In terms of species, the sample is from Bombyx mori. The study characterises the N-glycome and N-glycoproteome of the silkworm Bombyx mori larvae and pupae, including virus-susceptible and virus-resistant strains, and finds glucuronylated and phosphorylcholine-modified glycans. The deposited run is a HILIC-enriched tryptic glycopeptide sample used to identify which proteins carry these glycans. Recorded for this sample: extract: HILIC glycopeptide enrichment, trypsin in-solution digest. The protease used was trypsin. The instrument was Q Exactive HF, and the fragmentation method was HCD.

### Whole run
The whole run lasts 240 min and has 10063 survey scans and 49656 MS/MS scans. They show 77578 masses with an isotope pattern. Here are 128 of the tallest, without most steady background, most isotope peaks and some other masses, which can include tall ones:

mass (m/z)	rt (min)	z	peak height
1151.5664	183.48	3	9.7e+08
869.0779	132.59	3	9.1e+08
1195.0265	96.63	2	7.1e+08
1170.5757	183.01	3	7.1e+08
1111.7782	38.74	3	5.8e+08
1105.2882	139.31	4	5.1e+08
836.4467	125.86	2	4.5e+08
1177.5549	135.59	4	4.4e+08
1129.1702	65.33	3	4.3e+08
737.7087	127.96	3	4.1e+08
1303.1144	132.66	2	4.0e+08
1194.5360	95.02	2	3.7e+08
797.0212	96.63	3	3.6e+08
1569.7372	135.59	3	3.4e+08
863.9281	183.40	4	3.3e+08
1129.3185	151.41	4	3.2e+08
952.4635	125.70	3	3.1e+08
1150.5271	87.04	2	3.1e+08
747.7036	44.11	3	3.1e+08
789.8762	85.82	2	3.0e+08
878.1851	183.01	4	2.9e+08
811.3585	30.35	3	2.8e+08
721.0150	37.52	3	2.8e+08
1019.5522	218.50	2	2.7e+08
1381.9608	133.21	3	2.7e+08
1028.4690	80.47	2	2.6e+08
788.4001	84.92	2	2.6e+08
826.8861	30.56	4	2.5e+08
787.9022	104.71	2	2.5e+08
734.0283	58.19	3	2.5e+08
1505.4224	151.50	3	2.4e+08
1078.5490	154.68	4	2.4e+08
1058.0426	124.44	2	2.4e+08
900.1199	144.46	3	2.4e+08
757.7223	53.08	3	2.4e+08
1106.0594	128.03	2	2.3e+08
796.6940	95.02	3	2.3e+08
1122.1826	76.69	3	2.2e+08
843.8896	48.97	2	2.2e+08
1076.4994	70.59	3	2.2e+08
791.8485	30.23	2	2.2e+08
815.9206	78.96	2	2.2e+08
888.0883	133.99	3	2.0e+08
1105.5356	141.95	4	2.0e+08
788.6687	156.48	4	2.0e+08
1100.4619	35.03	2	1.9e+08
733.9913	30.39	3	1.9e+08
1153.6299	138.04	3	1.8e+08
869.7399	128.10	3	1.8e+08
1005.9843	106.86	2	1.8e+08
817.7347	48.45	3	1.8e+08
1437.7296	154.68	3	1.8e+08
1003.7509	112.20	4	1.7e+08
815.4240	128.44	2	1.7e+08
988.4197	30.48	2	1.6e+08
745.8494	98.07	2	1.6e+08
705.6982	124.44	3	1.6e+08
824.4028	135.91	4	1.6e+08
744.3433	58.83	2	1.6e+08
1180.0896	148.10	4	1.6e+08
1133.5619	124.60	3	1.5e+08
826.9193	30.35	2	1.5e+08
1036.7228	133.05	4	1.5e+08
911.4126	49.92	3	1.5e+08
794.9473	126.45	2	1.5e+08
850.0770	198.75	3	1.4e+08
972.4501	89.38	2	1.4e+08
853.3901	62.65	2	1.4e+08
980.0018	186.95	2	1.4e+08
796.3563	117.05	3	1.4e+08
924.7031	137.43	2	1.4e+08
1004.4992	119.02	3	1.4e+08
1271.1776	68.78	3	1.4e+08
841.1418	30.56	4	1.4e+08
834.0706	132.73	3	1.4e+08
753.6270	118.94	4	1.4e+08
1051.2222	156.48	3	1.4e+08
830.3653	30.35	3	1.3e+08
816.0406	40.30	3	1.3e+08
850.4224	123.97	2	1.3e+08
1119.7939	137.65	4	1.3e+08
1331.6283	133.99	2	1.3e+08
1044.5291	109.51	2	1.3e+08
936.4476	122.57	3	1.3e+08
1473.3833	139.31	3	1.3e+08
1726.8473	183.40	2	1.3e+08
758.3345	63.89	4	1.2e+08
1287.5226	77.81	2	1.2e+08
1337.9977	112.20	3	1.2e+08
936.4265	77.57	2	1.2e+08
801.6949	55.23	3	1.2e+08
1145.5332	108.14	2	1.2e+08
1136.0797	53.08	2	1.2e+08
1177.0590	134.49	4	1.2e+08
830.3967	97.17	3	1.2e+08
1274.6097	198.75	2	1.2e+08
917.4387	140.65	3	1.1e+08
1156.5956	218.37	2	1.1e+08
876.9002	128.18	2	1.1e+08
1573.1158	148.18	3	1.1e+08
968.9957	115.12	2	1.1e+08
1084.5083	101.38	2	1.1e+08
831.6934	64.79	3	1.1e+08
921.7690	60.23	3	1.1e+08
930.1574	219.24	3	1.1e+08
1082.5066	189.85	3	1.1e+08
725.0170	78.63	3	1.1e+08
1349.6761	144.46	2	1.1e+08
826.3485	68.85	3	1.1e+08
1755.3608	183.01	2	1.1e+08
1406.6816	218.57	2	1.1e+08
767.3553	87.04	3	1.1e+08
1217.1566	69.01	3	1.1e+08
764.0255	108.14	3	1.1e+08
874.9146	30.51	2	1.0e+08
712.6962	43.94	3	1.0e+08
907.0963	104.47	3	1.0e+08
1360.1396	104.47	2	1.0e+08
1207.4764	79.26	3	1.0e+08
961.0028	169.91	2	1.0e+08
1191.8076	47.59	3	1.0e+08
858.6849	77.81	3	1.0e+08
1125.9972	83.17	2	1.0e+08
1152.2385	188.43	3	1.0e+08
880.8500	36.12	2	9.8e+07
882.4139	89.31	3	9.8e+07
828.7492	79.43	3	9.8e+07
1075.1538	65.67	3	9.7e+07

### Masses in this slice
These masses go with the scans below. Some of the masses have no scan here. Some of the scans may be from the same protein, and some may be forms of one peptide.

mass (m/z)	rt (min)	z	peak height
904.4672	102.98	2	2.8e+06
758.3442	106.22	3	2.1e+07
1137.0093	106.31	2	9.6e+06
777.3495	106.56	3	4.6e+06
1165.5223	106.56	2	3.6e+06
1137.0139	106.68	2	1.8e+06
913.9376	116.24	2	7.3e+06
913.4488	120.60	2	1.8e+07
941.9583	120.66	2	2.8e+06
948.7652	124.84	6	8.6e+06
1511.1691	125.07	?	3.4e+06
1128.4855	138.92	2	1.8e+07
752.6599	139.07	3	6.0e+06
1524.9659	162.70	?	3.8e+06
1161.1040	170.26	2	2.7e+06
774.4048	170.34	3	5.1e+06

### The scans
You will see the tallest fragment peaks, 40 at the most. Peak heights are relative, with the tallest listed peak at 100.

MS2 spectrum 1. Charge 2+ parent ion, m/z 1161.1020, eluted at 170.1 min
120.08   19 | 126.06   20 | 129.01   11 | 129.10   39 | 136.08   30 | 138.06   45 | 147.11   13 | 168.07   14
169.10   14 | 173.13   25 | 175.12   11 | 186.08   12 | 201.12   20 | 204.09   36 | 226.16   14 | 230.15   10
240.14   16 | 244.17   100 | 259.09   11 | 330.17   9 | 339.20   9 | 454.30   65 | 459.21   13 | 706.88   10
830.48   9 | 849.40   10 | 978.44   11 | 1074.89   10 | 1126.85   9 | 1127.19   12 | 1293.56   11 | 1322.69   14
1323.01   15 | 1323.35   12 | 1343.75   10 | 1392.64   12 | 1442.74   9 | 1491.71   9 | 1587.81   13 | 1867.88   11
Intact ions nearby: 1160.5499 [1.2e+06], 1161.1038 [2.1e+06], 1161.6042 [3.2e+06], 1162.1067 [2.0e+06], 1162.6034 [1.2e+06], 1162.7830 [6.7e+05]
Peak labels:
120.08,imm F
129.10,y1-H2O
136.08,imm Y
147.11,y1
173.13,a2
201.12,b2
226.16,y2-H2O
244.17,y2
259.09,internal EE
330.17,b3
454.30,y4
459.21,b4
830.48,y7
849.40,b7
978.44,b8
1293.56,b10
1343.75,y11
1392.64,b11
1491.71,b12
1587.81,y13
1867.88,b15
Best candidate: TVEEFKDEWEVVNYVPLPK (high)

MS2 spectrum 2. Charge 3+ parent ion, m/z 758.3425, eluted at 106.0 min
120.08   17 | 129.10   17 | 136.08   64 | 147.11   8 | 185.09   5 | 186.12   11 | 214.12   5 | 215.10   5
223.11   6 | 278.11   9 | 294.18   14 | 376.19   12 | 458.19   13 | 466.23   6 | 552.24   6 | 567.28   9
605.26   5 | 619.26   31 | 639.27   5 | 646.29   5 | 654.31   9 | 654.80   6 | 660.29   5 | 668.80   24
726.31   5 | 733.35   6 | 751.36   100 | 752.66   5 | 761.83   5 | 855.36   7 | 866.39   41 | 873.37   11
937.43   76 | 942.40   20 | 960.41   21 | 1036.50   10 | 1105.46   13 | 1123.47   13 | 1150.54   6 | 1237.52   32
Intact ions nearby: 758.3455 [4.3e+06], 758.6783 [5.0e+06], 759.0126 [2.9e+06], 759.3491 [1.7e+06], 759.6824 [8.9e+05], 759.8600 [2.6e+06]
Peak labels:
120.08,imm F
129.10,y1-H2O
136.08,imm Y
147.11,y1
185.09,internal PS
186.12,internal NV-CO
214.12,internal NV
215.10,b2
278.11,internal YN
294.18,y2
376.19,y7^2
458.19,internal PSTGD
466.23,y4
552.24,b5
567.28,y5
605.26,internal PSTGDF
619.26,b11^2
639.27,b6
654.31,y6
660.29,b12-NH3^2
668.80,b12^2
726.31,b7
733.35,y7-H2O
751.36,y7
752.66,p-NH3^3
761.83,b14^2
855.36,b8-H2O
866.39,y8
873.37,b8
937.43,y9
942.40,b9-H2O
960.41,b9
1036.50,y10
1105.46,b10-H2O
1123.47,b10
1150.54,y11
1237.52,b11
Best candidate: VDAEHSSFSYNVADPSTGDFK (high)

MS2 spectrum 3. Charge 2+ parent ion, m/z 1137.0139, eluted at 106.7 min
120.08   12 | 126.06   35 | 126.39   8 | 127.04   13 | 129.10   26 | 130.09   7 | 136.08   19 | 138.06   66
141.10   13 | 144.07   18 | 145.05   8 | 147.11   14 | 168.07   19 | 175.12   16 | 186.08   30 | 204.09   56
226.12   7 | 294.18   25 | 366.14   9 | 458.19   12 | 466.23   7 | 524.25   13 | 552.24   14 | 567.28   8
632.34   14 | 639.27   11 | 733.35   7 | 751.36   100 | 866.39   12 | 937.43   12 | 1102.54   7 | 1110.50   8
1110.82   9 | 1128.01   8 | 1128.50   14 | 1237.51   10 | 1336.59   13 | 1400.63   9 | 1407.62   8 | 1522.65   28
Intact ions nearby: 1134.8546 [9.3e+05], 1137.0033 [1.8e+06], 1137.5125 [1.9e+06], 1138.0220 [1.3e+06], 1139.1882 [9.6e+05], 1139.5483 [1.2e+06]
Same neutral mass as scan 2, in a different charge state. Recurring here: that scan's b11, y1, y2, y4, y5, y7, y8 and y9.
Peak labels:
120.08,imm F
129.10,y1-H2O
130.09,y1-NH3
136.08,imm Y
147.11,y1
294.18,y2
458.19,internal PSTGD
466.23,y4
524.25,a5
552.24,b5
567.28,y5
639.27,b6
733.35,y7-H2O
751.36,y7
866.39,y8
937.43,y9
1128.50,p-NH3^2
1237.51,b11
1336.59,b12
1400.63,y13
1407.62,b13
1522.65,b14
Best candidate: VDAEHSSFSYNVADPSTGDFK (high)

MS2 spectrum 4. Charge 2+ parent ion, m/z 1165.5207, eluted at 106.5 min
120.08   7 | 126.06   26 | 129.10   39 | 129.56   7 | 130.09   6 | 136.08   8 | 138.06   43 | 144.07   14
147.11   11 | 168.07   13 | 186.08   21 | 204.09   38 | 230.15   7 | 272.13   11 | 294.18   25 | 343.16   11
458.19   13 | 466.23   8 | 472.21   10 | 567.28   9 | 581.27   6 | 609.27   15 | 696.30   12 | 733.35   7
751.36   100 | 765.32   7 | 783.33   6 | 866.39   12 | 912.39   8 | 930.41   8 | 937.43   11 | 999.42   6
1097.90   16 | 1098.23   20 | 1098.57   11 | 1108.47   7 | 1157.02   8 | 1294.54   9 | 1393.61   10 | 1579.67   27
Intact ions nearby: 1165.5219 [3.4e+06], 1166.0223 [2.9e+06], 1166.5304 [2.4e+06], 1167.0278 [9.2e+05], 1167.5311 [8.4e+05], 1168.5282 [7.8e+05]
Relative to scan 3, this peptide measures about 57.01 Da heavier. The peaks in common include scan 3's y1, y2, y4, y5, y7, y8 and y9. Moved by the same mass: scan 3's b5 to 609.27, b6 to 696.30, b11 to 1294.54, b12 to 1393.61, b14 to 1579.67.
Peak labels:
120.08,imm F
129.10,a1
130.09,y1-NH3
136.08,imm Y
147.11,y1
272.13,b2
294.18,y2
343.16,b3
458.19,internal PSTGD
466.23,y4
472.21,b4
567.28,y5
581.27,a5
609.27,b5
696.30,b6
733.35,y7-H2O
751.36,y7
765.32,b7-H2O
783.33,b7
866.39,y8
912.39,b8-H2O
930.41,b8
937.43,y9
999.42,b9-H2O
1157.02,p-NH3^2
1294.54,b11
1393.61,b12
1579.67,b14
Best candidate: (+57.02)-VDAEHSSFSYNVADPSTGDFK (medium)

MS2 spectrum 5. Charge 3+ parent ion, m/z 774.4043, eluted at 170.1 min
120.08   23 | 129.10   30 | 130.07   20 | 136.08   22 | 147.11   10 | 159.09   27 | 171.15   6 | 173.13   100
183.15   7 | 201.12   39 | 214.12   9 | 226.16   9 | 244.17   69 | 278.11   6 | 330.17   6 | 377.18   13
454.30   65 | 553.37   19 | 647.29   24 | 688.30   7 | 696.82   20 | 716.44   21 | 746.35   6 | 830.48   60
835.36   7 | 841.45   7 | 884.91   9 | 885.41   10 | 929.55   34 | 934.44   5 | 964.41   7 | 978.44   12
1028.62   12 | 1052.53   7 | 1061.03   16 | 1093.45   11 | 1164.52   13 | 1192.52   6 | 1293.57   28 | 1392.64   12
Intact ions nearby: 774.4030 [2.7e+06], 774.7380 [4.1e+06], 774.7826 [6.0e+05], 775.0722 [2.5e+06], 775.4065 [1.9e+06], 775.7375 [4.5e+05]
The same neutral mass as scan 1, in a different charge state and at about the same time. Shared peaks include scan 1's b3, b8, b10, b11, y1, y2, y4 and y7.
Peak labels:
120.08,imm F
129.10,y1-H2O
136.08,imm Y
147.11,y1
159.09,imm W
173.13,a2
201.12,b2
214.12,internal VN
226.16,y2-H2O
244.17,y2
278.11,internal NY
330.17,b3
377.18,internal VNY
454.30,y4
553.37,y5
647.29,b10^2
696.82,b11^2
716.44,y6
746.35,b12^2
830.48,y7
884.91,b14^2
885.41,b14^2+i
929.55,y8
934.44,b15^2
978.44,b8
1028.62,y9
1052.53,y17-NH3^2
1061.03,y17^2
1164.52,b9
1293.57,b10
1392.64,b11
Best candidate: TVEEFKDEWEVVNYVPLPK (high)

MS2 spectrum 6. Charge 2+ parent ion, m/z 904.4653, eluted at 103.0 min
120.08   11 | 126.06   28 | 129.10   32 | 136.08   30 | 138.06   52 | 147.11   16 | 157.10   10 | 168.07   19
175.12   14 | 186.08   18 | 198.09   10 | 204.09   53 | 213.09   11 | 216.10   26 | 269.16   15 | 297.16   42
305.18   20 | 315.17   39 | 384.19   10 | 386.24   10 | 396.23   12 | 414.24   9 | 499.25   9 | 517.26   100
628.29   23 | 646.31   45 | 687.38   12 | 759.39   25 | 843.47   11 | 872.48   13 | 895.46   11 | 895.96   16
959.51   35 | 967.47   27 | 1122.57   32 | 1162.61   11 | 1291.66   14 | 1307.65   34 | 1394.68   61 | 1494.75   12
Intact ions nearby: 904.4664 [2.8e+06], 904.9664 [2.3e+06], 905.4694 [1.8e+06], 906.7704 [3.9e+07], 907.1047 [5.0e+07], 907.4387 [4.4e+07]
Peak labels:
129.10,a2
136.08,imm Y
147.11,y1
157.10,b2
198.09,internal GGT-H2O
213.09,internal PD
216.10,internal GGT
297.16,b4-H2O
305.18,y3
315.17,b4
386.24,a5
396.23,b5-H2O
414.24,b5
499.25,y5-H2O
517.26,y5
628.29,y6-H2O
646.31,y6
759.39,y7
872.48,y8
895.46,p-H2O^2
895.96,p-H2O^2+i
959.51,y9
1122.57,y10
1162.61,b12
1291.66,b13
1307.65,y12
1394.68,y13
Best candidate: VGGTVSGQYSLIEPDGTK (high)

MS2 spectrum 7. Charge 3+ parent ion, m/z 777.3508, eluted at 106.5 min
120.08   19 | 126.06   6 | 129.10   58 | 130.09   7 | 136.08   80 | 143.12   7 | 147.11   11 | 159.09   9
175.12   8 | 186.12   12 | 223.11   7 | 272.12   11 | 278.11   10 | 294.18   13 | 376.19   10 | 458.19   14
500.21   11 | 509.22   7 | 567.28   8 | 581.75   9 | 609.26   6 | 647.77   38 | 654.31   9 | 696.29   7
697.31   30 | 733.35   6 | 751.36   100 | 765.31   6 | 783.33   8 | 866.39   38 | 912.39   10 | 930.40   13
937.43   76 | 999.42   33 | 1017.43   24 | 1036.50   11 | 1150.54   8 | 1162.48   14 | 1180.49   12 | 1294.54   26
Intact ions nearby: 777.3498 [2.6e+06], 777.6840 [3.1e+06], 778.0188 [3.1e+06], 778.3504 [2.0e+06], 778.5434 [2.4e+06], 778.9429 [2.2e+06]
Compared with scan 3, this peptide measures about 57.02 Da heavier. The peaks in common include that scan's y1, y2, y5, y7, y8 and y9. Shifted by that mass: that scan's b5 to 609.26, b6 to 696.29, b11 to 1294.54.
Peak labels:
120.08,imm F
129.10,a1
130.09,y1-NH3
136.08,imm Y
147.11,y1
272.12,b2
278.11,internal YN
294.18,y2
376.19,y7^2
458.19,internal PSTGD
500.21,b9-H2O^2
509.22,b9^2
567.28,y5
581.75,b10-H2O^2
609.26,b5
647.77,b11^2
654.31,y6
696.29,b6
697.31,b12^2
733.35,y7-H2O
751.36,y7
765.31,b7-H2O
783.33,b7
866.39,y8
912.39,b8-H2O
930.40,b8
937.43,y9
999.42,b9-H2O
1017.43,b9
1036.50,y10
1150.54,y11
1162.48,b10-H2O
1180.49,b10
1294.54,b11
Best candidate: (+57.02)-VDAEHSSFSYNVADPSTGDFK (low) or VD(+57.02)AEHSSFSYNVADPSTGDFK (very low)

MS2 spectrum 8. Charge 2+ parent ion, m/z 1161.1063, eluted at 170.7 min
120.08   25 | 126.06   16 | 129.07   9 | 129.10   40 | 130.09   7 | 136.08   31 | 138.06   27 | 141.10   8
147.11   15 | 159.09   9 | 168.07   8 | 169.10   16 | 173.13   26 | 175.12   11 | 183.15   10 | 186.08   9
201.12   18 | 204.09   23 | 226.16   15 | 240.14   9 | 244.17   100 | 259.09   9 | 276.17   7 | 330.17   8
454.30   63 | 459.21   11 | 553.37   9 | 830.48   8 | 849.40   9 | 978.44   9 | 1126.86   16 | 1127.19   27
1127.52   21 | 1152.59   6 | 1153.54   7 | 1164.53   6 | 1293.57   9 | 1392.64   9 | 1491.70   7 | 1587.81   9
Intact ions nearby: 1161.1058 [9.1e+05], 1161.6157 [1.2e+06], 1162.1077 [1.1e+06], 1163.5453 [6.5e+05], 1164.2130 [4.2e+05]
Same neutral mass as scan 5, in a different charge state. The peaks in common include scan 5's b9, b10, b11, y1, y2, y4, y5 and y7.
Peak labels:
120.08,imm F
129.10,y1-H2O
130.09,y1-NH3
136.08,imm Y
147.11,y1
159.09,imm W
173.13,a2
201.12,b2
226.16,y2-H2O
244.17,y2
259.09,internal EE
276.17,internal FK
330.17,b3
454.30,y4
459.21,b4
553.37,y5
830.48,y7
849.40,b7
978.44,b8
1152.59,p-NH3^2
1164.53,b9
1293.57,b10
1392.64,b11
1491.70,b12
1587.81,y13
Best candidate: TVEEFKDEWEVVNYVPLPK (high)

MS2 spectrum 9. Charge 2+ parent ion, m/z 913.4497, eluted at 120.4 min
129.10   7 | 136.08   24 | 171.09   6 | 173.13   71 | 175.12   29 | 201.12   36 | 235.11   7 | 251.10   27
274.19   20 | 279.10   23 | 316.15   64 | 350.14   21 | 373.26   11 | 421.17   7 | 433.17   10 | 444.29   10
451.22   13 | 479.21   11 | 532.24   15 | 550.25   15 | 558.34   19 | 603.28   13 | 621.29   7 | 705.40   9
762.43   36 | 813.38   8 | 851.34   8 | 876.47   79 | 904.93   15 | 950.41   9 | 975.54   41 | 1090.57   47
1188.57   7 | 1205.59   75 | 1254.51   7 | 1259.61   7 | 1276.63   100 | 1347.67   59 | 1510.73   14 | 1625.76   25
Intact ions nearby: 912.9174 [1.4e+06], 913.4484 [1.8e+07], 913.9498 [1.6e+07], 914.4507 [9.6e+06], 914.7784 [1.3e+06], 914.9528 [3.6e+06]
Peak labels:
136.08,imm Y
173.13,a2
175.12,y1
201.12,b2
235.11,internal YA
251.10,internal DY-CO
274.19,y2
279.10,internal DY
316.15,b3
350.14,internal DYA
373.26,y3
421.17,internal DYAA
444.29,y4
451.22,a4
479.21,b4
532.24,b5-H2O
550.25,b5
558.34,y5
603.28,b6-H2O
621.29,b6
705.40,y6
762.43,y7
813.38,y15^2
851.34,b8
876.47,y8
904.93,p-NH3^2
950.41,b9
975.54,y9
1090.57,y10
1188.57,y11-NH3
1205.59,y11
1259.61,y12-NH3
1276.63,y12
1347.67,y13
1510.73,y14
1625.76,y15
Best candidate: TVDYAADDVNGFNAVVR (high)

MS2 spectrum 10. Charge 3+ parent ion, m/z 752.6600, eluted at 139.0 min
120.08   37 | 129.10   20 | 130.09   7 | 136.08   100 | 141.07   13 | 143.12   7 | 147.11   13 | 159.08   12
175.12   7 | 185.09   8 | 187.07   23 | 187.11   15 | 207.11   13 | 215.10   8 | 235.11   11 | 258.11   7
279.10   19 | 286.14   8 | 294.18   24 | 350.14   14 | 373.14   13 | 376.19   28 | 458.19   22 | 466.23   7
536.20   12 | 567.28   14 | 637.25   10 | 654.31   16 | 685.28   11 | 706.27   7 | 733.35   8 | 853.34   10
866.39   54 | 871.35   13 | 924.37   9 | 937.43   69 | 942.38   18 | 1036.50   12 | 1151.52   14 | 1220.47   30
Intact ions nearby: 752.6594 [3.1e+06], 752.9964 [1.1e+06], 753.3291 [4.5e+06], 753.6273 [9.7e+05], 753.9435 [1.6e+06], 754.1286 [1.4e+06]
Peak labels:
120.08,imm F
129.10,y1-H2O
130.09,y1-NH3
136.08,imm Y
147.11,y1
159.08,a2
185.09,internal PS
187.07,b2
187.11,internal DV-CO
207.11,internal SF-CO
215.10,internal DV
235.11,internal SF
258.11,b3
279.10,internal DY
286.14,internal DVA
294.18,y2
350.14,internal ADY
373.14,b4
376.19,y7^2
458.19,internal PSTGD
466.23,y4
536.20,b5
567.28,y5
637.25,b6
654.31,y6
706.27,b7-H2O
733.35,y7-H2O
853.34,b8-H2O
866.39,y8
871.35,b8
924.37,b9-H2O
937.43,y9
942.38,b9
1036.50,y10
1151.52,y11
1220.47,b11
Best candidate: ADADYTSFAYDVADPSTGDFK (high)

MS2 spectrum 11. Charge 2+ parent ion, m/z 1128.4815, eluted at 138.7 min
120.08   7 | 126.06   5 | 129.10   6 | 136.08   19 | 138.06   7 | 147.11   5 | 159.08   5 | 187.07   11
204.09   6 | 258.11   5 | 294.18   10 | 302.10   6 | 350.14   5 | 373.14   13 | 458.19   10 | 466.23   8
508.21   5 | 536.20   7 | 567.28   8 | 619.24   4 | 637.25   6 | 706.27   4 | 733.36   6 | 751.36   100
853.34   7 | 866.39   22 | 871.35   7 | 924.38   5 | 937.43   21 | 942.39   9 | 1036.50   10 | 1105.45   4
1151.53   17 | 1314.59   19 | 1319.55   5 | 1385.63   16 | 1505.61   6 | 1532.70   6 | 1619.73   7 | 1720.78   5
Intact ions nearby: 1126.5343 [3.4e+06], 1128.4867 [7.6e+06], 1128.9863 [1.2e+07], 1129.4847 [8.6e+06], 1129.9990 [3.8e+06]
The same neutral mass as scan 10, at another charge and at about the same time. Shared peaks include scan 10's y1, y2, y4, y5, y8, y9, y10 and y11.
Peak labels:
120.08,imm F
129.10,y1-H2O
136.08,imm Y
147.11,y1
159.08,a2
187.07,b2
258.11,b3
294.18,y2
302.10,internal DAD
350.14,internal ADY
373.14,b4
458.19,internal PSTGD
466.23,y4
508.21,a5
536.20,b5
567.28,y5
619.24,b6-H2O
637.25,b6
706.27,b7-H2O
733.36,y7-H2O
751.36,y7
853.34,b8-H2O
866.39,y8
871.35,b8
924.38,b9-H2O
937.43,y9
942.39,b9
1036.50,y10
1105.45,b10
1151.53,y11
1314.59,y12
1319.55,b12
1385.63,y13
1505.61,b14
1532.70,y14
1619.73,y15
1720.78,y16
Best candidate: ADADYTSFAYDVADPSTGDFK (high)

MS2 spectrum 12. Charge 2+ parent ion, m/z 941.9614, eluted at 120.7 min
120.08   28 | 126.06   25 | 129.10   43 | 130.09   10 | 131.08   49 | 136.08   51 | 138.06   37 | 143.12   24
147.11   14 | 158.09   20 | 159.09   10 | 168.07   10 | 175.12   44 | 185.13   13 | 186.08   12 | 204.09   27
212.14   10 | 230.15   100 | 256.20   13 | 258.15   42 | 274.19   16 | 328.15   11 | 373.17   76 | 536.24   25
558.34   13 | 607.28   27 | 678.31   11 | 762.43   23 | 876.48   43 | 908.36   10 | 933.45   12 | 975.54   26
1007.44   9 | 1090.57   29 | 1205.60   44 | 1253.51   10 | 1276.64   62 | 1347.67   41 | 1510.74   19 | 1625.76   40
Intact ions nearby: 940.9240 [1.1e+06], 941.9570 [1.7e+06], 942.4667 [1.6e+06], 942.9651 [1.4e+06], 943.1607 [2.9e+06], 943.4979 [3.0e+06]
Peak labels:
120.08,imm F
131.08,a1
136.08,imm Y
158.09,y1-NH3
175.12,y1
230.15,a2
258.15,b2
274.19,y2
373.17,b3
536.24,b4
558.34,y5
607.28,b5
678.31,b6
762.43,y7
876.48,y8
908.36,b8
933.45,p-NH3^2
975.54,y9
1007.44,b9
1090.57,y10
1205.60,y11
1276.64,y12
1347.67,y13
1510.74,y14
1625.76,y15
Best candidate: (+57.02)-TVDYAADDVNGFNAVVR (low)

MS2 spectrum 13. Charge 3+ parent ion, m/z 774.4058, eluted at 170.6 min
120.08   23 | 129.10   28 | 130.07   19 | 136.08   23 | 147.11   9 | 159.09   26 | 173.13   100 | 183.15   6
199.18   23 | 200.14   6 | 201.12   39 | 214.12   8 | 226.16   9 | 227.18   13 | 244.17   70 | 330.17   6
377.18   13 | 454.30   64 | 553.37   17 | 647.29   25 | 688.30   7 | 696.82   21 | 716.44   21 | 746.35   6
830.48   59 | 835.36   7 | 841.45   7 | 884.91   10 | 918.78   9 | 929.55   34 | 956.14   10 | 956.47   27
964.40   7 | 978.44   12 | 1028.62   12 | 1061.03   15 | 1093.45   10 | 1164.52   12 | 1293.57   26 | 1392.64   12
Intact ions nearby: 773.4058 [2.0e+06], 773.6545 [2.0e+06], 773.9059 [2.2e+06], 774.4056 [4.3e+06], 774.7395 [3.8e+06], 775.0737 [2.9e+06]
The same neutral mass as scan 8, at another charge and at about the same time. Recurring here: that scan's b9, b10, b11, y1, y2, y4, y5 and y7.
Peak labels:
120.08,imm F
129.10,y1-H2O
136.08,imm Y
147.11,y1
159.09,imm W
173.13,a2
201.12,b2
214.12,internal VN
226.16,y2-H2O
244.17,y2
330.17,b3
377.18,internal VNY
454.30,y4
553.37,y5
647.29,b10^2
696.82,b11^2
716.44,y6
746.35,b12^2
830.48,y7
884.91,b14^2
929.55,y8
978.44,b8
1028.62,y9
1061.03,y17^2
1164.52,b9
1293.57,b10
1392.64,b11
Best candidate: TVEEFKDEWEVVNYVPLPK (high)

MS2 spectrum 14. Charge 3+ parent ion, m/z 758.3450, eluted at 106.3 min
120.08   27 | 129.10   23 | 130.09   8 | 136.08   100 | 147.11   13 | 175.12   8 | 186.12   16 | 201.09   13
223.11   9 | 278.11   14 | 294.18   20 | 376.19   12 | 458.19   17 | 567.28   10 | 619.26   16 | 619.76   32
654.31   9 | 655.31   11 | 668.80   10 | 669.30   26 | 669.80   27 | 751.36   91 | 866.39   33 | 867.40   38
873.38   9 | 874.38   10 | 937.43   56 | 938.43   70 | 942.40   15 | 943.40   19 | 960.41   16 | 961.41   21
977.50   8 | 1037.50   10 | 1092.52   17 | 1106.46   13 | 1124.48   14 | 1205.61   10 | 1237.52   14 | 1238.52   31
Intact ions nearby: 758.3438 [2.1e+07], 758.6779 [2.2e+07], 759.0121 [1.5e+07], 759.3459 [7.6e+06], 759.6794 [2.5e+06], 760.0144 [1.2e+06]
Same neutral mass as scan 3, in a different charge state and at about the same time. The peaks in common include that scan's b11, y1, y2, y5, y7, y8 and y9.
Peak labels:
120.08,imm F
129.10,y1-H2O
130.09,y1-NH3
136.08,imm Y
147.11,y1
201.09,internal AE
278.11,internal YN
294.18,y2
376.19,y7^2
458.19,internal PSTGD
567.28,y5
619.26,b11^2
654.31,y6
668.80,b12^2
751.36,y7
866.39,y8
873.38,b8
937.43,y9
942.40,b9-H2O
960.41,b9
1237.52,b11
Best candidate: VDAEHSSFSYNVADPSTGDFK (high)

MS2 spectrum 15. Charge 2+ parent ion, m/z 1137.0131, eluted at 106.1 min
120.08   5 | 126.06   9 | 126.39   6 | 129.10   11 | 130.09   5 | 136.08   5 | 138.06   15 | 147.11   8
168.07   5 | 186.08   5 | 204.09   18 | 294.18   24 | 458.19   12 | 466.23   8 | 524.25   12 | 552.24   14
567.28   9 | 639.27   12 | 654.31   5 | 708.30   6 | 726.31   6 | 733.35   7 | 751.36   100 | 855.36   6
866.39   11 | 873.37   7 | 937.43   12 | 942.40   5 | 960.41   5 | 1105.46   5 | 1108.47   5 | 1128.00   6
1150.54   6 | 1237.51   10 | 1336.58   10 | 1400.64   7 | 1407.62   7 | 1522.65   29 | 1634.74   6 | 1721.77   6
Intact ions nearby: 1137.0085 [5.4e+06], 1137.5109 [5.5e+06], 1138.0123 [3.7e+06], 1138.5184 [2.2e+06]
Same neutral mass as scan 14, in a different charge state and at about the same time. The peaks in common include scan 14's b11, y1, y2, y5, y6, y7, y8 and y9.
Peak labels:
120.08,imm F
129.10,y1-H2O
130.09,y1-NH3
136.08,imm Y
147.11,y1
294.18,y2
458.19,internal PSTGD
466.23,y4
524.25,a5
552.24,b5
567.28,y5
639.27,b6
654.31,y6
708.30,b7-H2O
726.31,b7
733.35,y7-H2O
751.36,y7
855.36,b8-H2O
866.39,y8
873.37,b8
937.43,y9
942.40,b9-H2O
960.41,b9
1105.46,b10-H2O
1128.00,p-H2O^2
1150.54,y11
1237.51,b11
1336.58,b12
1400.64,y13
1407.62,b13
1522.65,b14
1634.74,y15
1721.77,y16
Best candidate: VDAEHSSFSYNVADPSTGDFK (high)

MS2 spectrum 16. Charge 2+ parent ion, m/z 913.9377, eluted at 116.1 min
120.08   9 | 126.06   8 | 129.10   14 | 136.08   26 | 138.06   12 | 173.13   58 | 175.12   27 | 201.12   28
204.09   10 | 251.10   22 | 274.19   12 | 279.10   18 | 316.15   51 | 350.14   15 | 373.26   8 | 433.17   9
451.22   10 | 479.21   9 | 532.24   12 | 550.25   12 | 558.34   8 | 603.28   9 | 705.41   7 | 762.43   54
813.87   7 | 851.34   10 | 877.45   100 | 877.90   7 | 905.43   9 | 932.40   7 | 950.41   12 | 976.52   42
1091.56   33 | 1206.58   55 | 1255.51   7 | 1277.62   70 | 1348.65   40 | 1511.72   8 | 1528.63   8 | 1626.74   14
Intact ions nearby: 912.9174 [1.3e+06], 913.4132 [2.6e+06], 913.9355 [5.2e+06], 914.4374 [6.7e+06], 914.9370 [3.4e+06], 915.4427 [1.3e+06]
Compared with scan 9, the neutral mass is about 0.98 Da heavier. Shared peaks include that scan's b8, b9, y1, y2, y3, y5, y6 and y7. Shifted by that mass: scan 9's y8 to 877.45, y9 to 976.52, y10 to 1091.56, y11 to 1206.58, y12 to 1277.62.
Peak labels:
120.08,imm F
136.08,imm Y
173.13,a2
175.12,y1
201.12,b2
251.10,internal DY-CO
274.19,y2
279.10,internal DY
316.15,b3
350.14,internal DYA
373.26,y3
451.22,a4
479.21,b4
532.24,b5-H2O
550.25,b5
558.34,y5
603.28,b6-H2O
705.41,y6
762.43,y7
813.87,y15^2
851.34,b8
877.45,y8
932.40,b9-H2O
950.41,b9
976.52,y9
1091.56,y10
1206.58,y11
1277.62,y12
1348.65,y13
1511.72,y14
1626.74,y15
Best candidate: TVDYAADDVN(+0.98)GFNAVVR (high)

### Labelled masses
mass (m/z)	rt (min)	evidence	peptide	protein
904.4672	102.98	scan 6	VGGTVSGQYSLIEPDGTK	BmorCPR59
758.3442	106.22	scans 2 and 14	VDAEHSSFSYNVADPSTGDFK	a variant or close relative of BmorCPR59
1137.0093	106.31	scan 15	VDAEHSSFSYNVADPSTGDFK	a variant or close relative of BmorCPR59
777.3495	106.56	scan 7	(+57.02)-VDAEHSSFSYNVADPSTGDFK (uncertain)	a variant or close relative of BmorCPR59, if the peptide is right
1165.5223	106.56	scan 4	(+57.02)-VDAEHSSFSYNVADPSTGDFK (uncertain)	a variant or close relative of BmorCPR59, if the peptide is right
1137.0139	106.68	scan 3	VDAEHSSFSYNVADPSTGDFK	a variant or close relative of BmorCPR59
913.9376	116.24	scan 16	TVDYAADDVN(+0.98)GFNAVVR	BmorCPR59
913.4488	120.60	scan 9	TVDYAADDVNGFNAVVR	BmorCPR59
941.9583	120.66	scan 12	(+57.02)-TVDYAADDVNGFNAVVR (only a guess)	BmorCPR59, if the peptide is right
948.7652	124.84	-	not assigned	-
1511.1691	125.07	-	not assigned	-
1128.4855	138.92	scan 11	ADADYTSFAYDVADPSTGDFK	BmorCPR59
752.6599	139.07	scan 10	ADADYTSFAYDVADPSTGDFK	BmorCPR59
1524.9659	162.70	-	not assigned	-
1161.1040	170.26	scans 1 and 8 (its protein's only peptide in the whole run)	TVEEFKDEWEVVNYVPLPK	CRAL-TRIO domain-containing protein (A0A8R2M4H3) (rests on one peptide)
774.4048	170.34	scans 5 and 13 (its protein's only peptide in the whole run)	TVEEFKDEWEVVNYVPLPK	CRAL-TRIO domain-containing protein (A0A8R2M4H3) (rests on one peptide)

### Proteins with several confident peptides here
- Scans 2, 3, 6, 9, 10, 11, 14, 15 and 16: 4 peptides of Putative cuticle protein (BmorCPR59, C0H6Q1) or of its close relatives. Scans 4, 7 and 12 may belong here too.